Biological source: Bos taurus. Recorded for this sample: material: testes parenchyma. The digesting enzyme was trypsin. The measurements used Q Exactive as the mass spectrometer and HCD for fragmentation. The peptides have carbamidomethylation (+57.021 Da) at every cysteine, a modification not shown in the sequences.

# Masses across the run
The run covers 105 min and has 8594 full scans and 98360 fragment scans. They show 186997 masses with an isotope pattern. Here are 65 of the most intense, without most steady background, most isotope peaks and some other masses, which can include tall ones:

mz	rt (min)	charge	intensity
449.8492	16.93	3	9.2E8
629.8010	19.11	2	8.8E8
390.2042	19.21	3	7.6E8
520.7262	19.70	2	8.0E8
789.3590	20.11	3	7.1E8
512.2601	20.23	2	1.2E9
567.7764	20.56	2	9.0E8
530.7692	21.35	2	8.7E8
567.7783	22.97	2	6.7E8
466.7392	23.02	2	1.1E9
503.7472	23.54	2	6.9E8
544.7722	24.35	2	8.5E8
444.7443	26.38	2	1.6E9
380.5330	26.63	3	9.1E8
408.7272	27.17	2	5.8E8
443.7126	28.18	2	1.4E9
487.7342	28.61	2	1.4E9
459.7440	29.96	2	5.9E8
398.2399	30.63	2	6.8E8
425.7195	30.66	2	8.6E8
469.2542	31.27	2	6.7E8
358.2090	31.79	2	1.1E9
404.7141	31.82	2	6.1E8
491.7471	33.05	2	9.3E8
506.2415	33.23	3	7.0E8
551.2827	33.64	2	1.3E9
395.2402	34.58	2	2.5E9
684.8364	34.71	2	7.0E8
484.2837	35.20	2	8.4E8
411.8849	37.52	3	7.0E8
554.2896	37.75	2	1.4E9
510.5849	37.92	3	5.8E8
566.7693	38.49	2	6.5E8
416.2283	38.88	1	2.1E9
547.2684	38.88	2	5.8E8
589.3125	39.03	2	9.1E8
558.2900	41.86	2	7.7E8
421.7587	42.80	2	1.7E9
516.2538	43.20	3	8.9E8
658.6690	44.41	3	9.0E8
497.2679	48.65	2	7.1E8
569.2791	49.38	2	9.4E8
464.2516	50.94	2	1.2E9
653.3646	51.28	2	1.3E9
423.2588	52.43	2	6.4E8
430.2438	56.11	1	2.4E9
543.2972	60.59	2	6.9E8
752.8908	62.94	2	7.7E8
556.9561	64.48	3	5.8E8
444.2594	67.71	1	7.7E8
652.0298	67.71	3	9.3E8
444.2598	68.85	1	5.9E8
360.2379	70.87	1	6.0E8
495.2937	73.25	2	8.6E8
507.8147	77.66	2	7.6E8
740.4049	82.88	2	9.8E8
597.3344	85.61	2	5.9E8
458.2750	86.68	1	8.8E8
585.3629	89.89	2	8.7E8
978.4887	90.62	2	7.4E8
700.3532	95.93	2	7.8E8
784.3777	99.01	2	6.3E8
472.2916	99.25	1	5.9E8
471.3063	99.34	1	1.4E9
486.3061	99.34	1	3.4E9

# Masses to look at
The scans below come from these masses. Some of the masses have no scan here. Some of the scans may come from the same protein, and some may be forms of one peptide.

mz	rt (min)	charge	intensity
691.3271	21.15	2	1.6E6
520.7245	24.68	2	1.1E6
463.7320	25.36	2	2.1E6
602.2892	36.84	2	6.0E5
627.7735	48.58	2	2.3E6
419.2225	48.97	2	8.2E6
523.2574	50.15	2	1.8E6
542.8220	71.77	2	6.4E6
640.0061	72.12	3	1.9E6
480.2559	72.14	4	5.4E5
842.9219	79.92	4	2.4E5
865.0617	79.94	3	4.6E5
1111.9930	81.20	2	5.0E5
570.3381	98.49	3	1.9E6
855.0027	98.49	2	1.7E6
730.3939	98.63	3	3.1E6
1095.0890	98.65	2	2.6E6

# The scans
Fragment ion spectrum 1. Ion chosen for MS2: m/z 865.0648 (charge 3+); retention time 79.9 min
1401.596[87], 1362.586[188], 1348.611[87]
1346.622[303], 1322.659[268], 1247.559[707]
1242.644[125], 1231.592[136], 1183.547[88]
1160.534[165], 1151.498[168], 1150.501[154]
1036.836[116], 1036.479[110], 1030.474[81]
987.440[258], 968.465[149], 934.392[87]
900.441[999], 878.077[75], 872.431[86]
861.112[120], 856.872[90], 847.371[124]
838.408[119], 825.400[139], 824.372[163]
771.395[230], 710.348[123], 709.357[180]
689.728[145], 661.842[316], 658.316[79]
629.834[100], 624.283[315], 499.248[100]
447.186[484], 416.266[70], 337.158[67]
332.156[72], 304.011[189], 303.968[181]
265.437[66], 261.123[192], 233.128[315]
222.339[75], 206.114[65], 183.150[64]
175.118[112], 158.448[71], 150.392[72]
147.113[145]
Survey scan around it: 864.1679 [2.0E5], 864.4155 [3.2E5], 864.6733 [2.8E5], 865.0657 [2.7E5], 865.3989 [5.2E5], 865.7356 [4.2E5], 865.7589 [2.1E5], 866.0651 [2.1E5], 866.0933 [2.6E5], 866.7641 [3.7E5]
Explained peaks:
175.12  y1
233.13  int. PY-CO
261.12  int. PY
447.19  int. PYAD
499.25  b9++
624.28  y9++
658.32  b6
709.36  y5
771.40  b7
824.37  y6
847.37  y13++
900.44  b8
934.39  b16-NH3++
987.44  y7
1150.50  y8
1151.50  y8 M+1
1231.59  b11
1247.56  y9
1346.62  b12
1362.59  y10
Candidate: DVRDTALEPYADPYYDYEIER
Match confidence: 99%
Close rivals: nothing close
Protein: Zinc finger CCCH-type containing 18 (ZC3H18, G3MX37)

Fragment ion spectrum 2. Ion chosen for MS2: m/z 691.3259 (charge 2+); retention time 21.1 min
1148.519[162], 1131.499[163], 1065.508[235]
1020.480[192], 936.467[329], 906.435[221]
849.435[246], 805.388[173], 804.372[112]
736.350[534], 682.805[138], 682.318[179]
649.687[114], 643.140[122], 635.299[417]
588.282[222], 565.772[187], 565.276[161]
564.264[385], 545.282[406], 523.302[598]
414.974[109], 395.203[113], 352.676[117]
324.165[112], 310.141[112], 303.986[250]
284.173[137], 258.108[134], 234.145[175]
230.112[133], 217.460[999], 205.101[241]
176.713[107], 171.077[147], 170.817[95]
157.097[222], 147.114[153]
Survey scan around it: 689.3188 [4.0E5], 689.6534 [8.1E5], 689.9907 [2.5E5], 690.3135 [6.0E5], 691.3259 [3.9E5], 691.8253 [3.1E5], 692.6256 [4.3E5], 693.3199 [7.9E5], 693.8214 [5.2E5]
Explained peaks:
147.11  y1
171.08  b2-H2O
230.11  int. TQ
234.15  y2
258.11  int. QE
564.26  y6
588.28  y12-H2O++
635.30  y7
682.32  parent-H2O++
736.35  y8
849.44  y9
936.47  y10
1065.51  y11
1148.52  b12
Candidate: STQESLTAGGTDSK
Match confidence: 99%
Close rivals: nothing close
Protein: Leucine-rich repeat-containing protein 41 (LRRC41, Q29RR1)

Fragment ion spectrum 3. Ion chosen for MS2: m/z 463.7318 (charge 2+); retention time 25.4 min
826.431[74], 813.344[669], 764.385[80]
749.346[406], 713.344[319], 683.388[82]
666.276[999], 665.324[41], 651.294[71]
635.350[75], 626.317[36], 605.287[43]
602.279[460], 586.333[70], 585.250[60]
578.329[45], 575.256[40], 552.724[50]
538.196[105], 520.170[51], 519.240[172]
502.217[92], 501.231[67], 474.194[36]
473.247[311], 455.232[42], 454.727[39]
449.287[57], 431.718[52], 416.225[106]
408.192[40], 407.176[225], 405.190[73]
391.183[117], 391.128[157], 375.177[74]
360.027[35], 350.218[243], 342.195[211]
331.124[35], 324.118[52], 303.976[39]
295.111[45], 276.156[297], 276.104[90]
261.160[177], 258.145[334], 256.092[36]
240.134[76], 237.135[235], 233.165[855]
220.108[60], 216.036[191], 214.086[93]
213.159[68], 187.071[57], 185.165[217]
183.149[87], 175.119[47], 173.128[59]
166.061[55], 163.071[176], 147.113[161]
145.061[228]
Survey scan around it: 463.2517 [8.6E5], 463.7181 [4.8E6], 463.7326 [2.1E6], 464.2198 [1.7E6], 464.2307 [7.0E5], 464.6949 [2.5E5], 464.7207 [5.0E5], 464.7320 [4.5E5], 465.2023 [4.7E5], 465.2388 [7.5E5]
Explained peaks:
145.06  y2-H2O
163.07  y2
237.14  b2
331.12  y4-H2O
350.22  b3
405.19  y8-H2O++
449.29  b4
454.73  parent-H2O++
455.23  parent-H2O++ M+1
578.33  b5
635.35  b6
Candidate: VHIVEGEGS
Match confidence: 90%
Close rivals: nothing close
Protein: Zinc finger and SCAN domain containing 21 (ZSCAN21, A0AAA9SRE2)
Further peaks fit a co-eluting peptide: LFM[Oxidation]QDEK, charge 2, m/z 463.72; its peaks: y1 147.11, b2 261.16, y2 276.16, y3 391.18, b3 408.19, y4 519.24, y5 666.28, y6 813.34

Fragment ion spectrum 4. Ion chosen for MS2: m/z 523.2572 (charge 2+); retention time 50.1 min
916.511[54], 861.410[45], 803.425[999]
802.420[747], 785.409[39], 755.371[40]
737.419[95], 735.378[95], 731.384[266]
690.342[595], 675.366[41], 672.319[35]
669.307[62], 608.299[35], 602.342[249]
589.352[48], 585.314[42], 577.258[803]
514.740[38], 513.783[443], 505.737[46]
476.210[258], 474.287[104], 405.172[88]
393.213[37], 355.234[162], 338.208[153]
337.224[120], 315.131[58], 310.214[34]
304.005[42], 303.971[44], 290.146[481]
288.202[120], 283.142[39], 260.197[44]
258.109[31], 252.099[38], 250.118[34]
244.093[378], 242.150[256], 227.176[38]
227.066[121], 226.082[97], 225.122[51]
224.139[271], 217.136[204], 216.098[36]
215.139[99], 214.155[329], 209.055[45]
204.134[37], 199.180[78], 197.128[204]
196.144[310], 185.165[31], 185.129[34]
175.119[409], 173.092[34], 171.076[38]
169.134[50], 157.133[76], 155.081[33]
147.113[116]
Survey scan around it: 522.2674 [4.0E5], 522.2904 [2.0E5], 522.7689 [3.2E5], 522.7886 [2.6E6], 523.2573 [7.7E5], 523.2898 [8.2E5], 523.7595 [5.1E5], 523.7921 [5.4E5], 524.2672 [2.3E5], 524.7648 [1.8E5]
Explained peaks:
175.12  y1
216.10  a2
226.08  b2-H2O
227.07  b2-NH3
244.09  b2
288.20  y2
315.13  b3
474.29  y3
514.74  parent-NH3++
585.31  y4-NH3
602.34  y4
731.38  y5
802.42  y6
Candidate: DQAEQWLR
Match confidence: 99%
Close rivals: nothing close
Protein: Actin filament-associated protein 1-like 2 (AFAP1L2, Q17R10)
Further peaks fit a co-eluting peptide: QLLLTADDR, charge 2, m/z 522.79; its peaks: b2 242.15, y2 290.15, b3 355.23, y3 405.17, y4 476.21, y5 577.26, y6 690.34, y7 803.43, y8 916.51

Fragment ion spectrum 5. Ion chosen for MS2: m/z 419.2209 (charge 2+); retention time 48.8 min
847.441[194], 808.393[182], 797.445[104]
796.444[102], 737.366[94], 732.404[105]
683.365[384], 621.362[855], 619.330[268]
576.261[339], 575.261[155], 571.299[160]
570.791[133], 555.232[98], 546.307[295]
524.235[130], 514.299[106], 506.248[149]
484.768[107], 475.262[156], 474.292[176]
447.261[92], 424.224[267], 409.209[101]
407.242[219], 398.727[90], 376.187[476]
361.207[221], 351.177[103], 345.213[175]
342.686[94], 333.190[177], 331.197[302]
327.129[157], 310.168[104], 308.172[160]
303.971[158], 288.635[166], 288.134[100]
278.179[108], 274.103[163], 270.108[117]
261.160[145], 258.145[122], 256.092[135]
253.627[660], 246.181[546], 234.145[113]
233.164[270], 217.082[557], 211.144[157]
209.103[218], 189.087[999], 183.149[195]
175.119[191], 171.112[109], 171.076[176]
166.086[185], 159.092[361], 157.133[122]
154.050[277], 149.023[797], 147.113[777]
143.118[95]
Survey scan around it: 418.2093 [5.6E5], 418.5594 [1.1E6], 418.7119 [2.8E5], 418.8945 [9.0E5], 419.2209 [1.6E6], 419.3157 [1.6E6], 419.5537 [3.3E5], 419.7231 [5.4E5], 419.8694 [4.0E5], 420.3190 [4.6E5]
Explained peaks:
147.11  y1
189.09  a2
217.08  b2
246.18  y2
361.21  y3
376.19  int. FLD
474.29  y4
621.36  y5
Candidate: SEFLDVK
Match confidence: 99%
Close rivals: nothing close
Protein: Signal peptide peptidase like 2A (SPPL2A, A0A3Q1M238)

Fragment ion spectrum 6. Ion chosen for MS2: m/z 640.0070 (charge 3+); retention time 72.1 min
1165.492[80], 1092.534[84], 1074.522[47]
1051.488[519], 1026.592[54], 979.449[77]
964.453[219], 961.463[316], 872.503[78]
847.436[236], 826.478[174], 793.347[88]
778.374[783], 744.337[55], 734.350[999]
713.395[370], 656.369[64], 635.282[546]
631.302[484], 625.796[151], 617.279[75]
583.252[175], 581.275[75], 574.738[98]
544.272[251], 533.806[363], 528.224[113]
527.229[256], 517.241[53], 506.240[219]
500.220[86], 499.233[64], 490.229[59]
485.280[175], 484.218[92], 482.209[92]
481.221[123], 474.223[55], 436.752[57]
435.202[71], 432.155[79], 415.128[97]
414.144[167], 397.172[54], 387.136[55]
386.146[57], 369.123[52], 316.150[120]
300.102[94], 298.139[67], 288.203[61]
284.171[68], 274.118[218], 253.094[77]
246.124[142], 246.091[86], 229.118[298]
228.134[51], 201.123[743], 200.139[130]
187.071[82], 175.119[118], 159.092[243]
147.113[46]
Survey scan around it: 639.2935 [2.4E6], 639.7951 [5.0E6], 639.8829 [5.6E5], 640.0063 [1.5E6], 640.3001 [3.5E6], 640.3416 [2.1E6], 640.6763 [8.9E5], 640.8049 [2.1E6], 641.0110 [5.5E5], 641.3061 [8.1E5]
Explained peaks:
147.11  y1
253.09  b2
274.12  b5-H2O++
284.17  y2
481.22  b9-H2O++
490.23  b9++
656.37  y6
713.40  y7
793.35  b7
826.48  y8
979.45  b9
1026.59  y10
1074.52  b10-H2O
1092.53  b10
Candidate: DHSPQLDVSLLGSSVVHK
Match confidence: 90%
Close rivals: nothing close
Protein: Actin filament-associated protein 1-like 2 (AFAP1L2, Q17R10)
Further peaks fit a co-eluting peptide: EGMNIVEAMER, charge 2, m/z 639.79; its peaks: y1 175.12, b2 187.07, b4 432.16, y3 435.20, y4 506.24, y5 635.28, y6 734.35, y7 847.44

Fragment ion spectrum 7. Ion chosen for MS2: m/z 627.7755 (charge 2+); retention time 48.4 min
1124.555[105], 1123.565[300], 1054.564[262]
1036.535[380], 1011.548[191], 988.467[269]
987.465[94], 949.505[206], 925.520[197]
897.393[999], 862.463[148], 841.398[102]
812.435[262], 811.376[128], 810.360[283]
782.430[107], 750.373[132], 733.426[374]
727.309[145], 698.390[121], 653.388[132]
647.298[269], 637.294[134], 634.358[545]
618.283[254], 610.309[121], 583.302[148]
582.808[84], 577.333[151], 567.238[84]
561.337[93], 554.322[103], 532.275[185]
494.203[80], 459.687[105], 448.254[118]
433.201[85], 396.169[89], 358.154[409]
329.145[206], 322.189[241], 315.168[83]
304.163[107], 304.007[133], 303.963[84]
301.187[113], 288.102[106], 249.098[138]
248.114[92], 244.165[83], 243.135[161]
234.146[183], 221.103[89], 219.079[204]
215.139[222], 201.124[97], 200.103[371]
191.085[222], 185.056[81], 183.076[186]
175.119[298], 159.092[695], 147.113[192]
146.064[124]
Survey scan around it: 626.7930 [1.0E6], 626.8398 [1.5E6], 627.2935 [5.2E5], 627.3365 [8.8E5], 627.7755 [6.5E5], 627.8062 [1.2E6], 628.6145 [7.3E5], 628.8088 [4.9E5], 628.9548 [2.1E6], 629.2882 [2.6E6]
Explained peaks:
159.09  imm W
175.12  y1
304.16  y2
358.15  b3
433.20  y3
494.20  int. GWSY
532.28  y4
647.30  y5
810.36  y6
897.39  y7
Candidate: NGWSYDVEER
Match confidence: 99%
Close rivals: nothing close
Protein: NADH dehydrogenase [ubiquinone] iron-sulfur protein 4, mitochondrial (NDUFS4, Q02375)
Further peaks fit a co-eluting peptide: MSSSEVGPFVSK, charge 2, m/z 627.81; its peaks: y1 147.11, b2 219.08, y2 234.15, y5 577.33, y6 634.36, y7 733.43, y8 862.46, y10 1036.54, y11 1123.57

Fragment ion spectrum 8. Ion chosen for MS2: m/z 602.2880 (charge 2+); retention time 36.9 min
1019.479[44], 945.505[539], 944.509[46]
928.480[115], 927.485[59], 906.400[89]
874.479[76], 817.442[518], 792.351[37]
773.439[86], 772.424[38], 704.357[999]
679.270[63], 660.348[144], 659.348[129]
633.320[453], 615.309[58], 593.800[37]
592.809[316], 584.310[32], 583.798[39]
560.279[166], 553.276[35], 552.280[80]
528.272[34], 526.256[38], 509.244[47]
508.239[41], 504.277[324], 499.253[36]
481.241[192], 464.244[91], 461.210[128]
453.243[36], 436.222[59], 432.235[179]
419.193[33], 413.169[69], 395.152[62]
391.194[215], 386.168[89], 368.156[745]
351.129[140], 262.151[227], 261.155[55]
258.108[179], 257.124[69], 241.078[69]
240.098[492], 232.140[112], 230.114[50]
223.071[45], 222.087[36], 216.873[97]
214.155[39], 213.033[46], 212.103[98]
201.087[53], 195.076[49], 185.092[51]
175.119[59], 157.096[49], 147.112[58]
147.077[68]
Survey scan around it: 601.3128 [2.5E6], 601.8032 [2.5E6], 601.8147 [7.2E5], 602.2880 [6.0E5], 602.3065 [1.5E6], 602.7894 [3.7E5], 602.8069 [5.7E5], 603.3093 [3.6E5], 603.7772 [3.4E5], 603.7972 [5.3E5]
Explained peaks:
147.11  y1
157.10  a2
185.09  b2
261.16  y2
679.27  y5
792.35  y6
906.40  y7
1019.48  y8
Candidate: SPLNICEENK
Match confidence: 90%
Close rivals: nothing close
Protein: Krev interaction trapped protein 1 (KRIT1, Q6TNJ1)
Further peaks fit a co-eluting peptide: EQQLAEIESR, charge 2, m/z 601.80; its peaks: y1 175.12, b2 258.11, y2 262.15, b3 386.17, y3 391.19, b4 499.25, y4 504.28, y5 633.32, y6 704.36, y7 817.44

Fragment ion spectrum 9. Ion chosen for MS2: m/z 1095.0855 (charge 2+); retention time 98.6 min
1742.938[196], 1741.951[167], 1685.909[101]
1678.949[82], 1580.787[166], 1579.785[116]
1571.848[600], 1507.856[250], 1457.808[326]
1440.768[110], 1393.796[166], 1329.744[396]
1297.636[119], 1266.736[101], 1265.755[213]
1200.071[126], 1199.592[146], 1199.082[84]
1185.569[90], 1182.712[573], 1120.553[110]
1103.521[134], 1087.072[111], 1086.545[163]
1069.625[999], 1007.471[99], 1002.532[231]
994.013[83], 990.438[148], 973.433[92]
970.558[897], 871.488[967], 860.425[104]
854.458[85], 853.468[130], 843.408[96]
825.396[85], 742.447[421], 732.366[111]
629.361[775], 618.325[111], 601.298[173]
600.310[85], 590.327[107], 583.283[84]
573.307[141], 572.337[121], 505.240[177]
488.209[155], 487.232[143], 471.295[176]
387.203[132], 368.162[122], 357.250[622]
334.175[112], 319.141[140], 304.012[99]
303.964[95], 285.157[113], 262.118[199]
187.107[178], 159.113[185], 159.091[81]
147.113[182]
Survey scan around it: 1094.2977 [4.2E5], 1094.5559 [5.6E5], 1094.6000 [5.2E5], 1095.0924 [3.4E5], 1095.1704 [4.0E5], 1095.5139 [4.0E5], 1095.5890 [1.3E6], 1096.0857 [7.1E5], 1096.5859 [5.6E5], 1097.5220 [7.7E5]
Explained peaks:
147.11  y1
159.11  a2
187.11  b2
262.12  int. FN
285.16  int. NGL
319.14  int. FNG
334.18  b3
357.25  y3
471.30  y4
487.23  b5-H2O
488.21  b5-NH3
505.24  b5
572.34  y5
590.33  a6
600.31  b6-H2O
601.30  b6-NH3
618.33  b6
629.36  y6
732.37  b7
742.45  y7
854.46  y8-NH3
860.43  b8
871.49  y8
970.56  y9
990.44  b9-NH3
1069.63  y10
1103.52  b10-NH3
1120.55  b10
1182.71  y11
1265.76  y12-CH4SO
1329.74  y12
1393.80  y13-CH4SO
1440.77  y13-NH3
1457.81  y13
1507.86  y14-CH4SO
1571.85  y14
1741.95  y16
Candidate: SVFNGLNQM[Oxidation]IVVELGTNPLK
Match confidence: 99%
Close rivals: nothing close
Protein: Decorin (DCN, P21793)

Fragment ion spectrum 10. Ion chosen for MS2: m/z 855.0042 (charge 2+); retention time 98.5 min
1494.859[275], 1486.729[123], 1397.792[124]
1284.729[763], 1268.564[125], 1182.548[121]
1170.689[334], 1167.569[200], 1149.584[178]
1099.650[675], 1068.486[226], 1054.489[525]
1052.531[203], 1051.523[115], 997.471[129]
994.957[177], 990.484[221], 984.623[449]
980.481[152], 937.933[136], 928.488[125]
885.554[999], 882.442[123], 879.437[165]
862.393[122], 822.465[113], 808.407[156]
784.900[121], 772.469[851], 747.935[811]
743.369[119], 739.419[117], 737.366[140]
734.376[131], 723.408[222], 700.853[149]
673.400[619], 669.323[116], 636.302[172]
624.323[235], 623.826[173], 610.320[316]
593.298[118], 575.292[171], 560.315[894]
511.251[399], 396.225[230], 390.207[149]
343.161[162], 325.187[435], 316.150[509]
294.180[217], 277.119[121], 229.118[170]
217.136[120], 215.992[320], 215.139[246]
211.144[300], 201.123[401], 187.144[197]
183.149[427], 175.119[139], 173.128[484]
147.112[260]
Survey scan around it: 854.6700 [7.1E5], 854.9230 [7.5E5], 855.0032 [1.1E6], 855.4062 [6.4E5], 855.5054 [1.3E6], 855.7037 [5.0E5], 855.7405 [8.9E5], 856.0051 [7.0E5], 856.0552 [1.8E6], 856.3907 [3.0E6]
Explained peaks:
175.12  y1
183.15  int. PL-CO
187.14  a2
211.14  int. PL
215.14  b2
294.18  b3-H2O
325.19  int. PLN
390.21  y3
396.23  int. PLNA
511.25  int. PLNAD
560.32  y5
610.32  int. PLNADV
673.40  y6
739.42  y14-NH3++
747.94  y14++
772.47  y7
885.55  y8
984.62  y9
1099.65  y10
1170.69  y11
1284.73  y12
1494.86  y14
Candidate: ITPLNADVIVLGLQSR
Match confidence: 99%
Close rivals: nothing close
Protein: Actin filament-associated protein 1-like 2 (AFAP1L2, Q17R10)

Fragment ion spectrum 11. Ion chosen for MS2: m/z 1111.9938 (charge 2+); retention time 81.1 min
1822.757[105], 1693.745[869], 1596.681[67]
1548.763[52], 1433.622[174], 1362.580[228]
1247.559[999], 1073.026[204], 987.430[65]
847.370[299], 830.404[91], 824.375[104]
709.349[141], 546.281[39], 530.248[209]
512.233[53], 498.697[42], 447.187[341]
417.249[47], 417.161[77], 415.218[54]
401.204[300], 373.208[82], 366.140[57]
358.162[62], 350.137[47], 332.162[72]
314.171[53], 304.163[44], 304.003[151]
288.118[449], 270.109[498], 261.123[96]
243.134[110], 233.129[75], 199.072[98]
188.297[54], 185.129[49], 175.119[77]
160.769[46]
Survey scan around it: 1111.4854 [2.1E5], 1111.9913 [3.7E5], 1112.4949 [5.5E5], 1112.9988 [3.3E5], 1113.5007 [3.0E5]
Compared with scan 1, the neutral mass is about 370.20 Da lighter. Recurring here: that scan's y1, y5, y6, y7, y9, y10 and y13++. Shifted by that mass: scan 1's b6 to 288.12 (b3 here), b7 to 401.20 (b4 here), b8 to 530.25 (b5 here).
Explained peaks:
175.12  y1
185.13  int. AL
199.07  b2-H2O
233.13  int. PY-CO
243.13  int. LE
261.12  int. PY
270.11  b3-H2O
288.12  b3
304.16  y2
314.17  int. ALE
332.16  int. PYA
373.21  a4
401.20  b4
415.22  int. TALE
417.25  y3
447.19  int. PYAD
512.23  b5-H2O
530.25  b5
546.28  y4
709.35  y5
824.38  y6
847.37  y13++
987.43  y7
1247.56  y9
1362.58  y10
1433.62  y11
1596.68  y12
1693.75  y13
1822.76  y14
Candidate: DTALEPYADPYYDYEIER
Match confidence: 99%
Close rivals: nothing close
Protein: Zinc finger CCCH-type containing 18 (ZC3H18, G3MX37)

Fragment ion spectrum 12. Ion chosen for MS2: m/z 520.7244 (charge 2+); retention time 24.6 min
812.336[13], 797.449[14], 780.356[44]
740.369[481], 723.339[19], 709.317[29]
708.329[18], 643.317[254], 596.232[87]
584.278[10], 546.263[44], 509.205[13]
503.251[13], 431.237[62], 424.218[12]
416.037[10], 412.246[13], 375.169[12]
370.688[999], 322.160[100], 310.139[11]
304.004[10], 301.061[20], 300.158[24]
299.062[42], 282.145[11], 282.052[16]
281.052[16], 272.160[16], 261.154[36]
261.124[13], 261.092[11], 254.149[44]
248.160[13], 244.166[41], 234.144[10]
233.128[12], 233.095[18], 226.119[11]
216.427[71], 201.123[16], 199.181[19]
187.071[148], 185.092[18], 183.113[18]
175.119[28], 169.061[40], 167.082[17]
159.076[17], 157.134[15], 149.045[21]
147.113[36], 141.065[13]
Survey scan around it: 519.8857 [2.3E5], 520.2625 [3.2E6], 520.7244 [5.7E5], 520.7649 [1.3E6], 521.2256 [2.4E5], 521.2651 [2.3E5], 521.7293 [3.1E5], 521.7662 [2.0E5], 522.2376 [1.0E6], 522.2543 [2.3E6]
Explained peaks:
147.11  y1
233.10  a2
234.14  y2
261.09  b2
509.21  y4
596.23  y5
709.32  y6
780.36  y7
Candidate: EMAISDCSK
Match confidence: 90%
Close rivals: nothing close
Protein: Tetratricopeptide repeat protein 1 (TTC1, Q3ZBR5)
Further peaks fit a co-eluting peptide: EGIPPDQQR, charge 2, m/z 520.26; its peaks: y1 175.12, b2 187.07, b3 300.16, y3 431.24, y4 546.26, y5 643.32, y6 740.37

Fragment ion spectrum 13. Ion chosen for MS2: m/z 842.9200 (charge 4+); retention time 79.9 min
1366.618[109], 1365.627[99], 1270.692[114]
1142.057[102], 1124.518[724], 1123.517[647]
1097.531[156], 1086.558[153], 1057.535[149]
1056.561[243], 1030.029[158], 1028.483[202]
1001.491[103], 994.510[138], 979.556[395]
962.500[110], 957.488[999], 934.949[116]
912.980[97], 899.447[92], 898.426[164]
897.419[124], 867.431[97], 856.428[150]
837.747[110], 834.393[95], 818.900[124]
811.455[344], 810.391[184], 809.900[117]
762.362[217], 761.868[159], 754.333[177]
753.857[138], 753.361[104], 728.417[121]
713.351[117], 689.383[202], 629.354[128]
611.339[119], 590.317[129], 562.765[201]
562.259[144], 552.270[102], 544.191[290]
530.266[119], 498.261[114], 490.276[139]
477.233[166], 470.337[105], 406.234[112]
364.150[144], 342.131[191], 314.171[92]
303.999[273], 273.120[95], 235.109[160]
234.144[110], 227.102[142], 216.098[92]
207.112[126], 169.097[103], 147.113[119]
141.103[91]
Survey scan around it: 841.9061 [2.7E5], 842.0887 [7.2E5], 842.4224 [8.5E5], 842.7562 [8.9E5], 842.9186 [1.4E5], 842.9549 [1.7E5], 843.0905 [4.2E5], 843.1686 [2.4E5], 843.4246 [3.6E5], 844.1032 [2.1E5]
Explained peaks:
141.10  a2
147.11  y1
169.10  b2
342.13  int. PED
406.23  y7++
470.34  y4
490.28  y9++
544.19  int. PEDSD
552.27  int. PLPED
713.35  y13++
753.36  b15-H2O++
753.86  b15-NH3++
761.87  y14++
762.36  b15++
809.90  b16-H2O++
810.39  b16-NH3++
811.46  y7
818.90  b16++
867.43  b17++
979.56  y9
1028.48  b10
Candidate: APSPTPPHQDPPAETLPLPEDSDPAPDEPLIK
Match confidence: 90%
Close rivals: nothing close
Protein: Actin filament-associated protein 1-like 2 (AFAP1L2, Q17R10)
Further peaks fit a co-eluting peptide: YAELLVSQGVVNQPEYEEEISK, charge 3, m/z 842.09; its peaks: y2 234.14, b2 235.11, b3 364.15, b4 477.23, b5 590.32, y7 897.42, y9 1123.52, y11 1365.63

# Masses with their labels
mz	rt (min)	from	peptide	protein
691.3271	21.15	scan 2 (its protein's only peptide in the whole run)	STQESLTAGGTDSK	LRRC41 (rests on one peptide)
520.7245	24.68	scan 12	EMAISDCSK	TTC1
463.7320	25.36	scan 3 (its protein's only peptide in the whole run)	VHIVEGEGS	ZSCAN21 (rests on one peptide)
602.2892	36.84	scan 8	SPLNICEENK	KRIT1
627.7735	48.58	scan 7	NGWSYDVEER	NDUFS4
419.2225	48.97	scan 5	SEFLDVK	SPPL2A
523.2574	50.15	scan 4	DQAEQWLR	AFAP1L2
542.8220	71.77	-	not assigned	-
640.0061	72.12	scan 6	DHSPQLDVSLLGSSVVHK	AFAP1L2
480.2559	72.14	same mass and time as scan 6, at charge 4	DHSPQLDVSLLGSSVVHK	AFAP1L2
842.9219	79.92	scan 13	APSPTPPHQDPPAETLPLPEDSDPAPDEPLIK	AFAP1L2
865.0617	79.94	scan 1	DVRDTALEPYADPYYDYEIER	ZC3H18
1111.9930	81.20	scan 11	DTALEPYADPYYDYEIER	ZC3H18
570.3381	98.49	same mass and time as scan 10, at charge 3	ITPLNADVIVLGLQSR	AFAP1L2
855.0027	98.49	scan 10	ITPLNADVIVLGLQSR	AFAP1L2
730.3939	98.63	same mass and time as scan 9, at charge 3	SVFNGLNQM[Oxidation]IVVELGTNPLK	DCN
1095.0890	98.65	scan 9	SVFNGLNQM[Oxidation]IVVELGTNPLK	DCN

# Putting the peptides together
- Scans 1 and 11: 2 peptides of Zinc finger CCCH-type containing 18 (ZC3H18, G3MX37). These scans cover residues 367-387 of its 960 residues.
- Scans 4, 6, 10 and 13: 4 peptides of Actin filament-associated protein 1-like 2 (AFAP1L2, Q17R10). These scans cover residues 211-228, 241-264 and 555-586 of its 817 residues.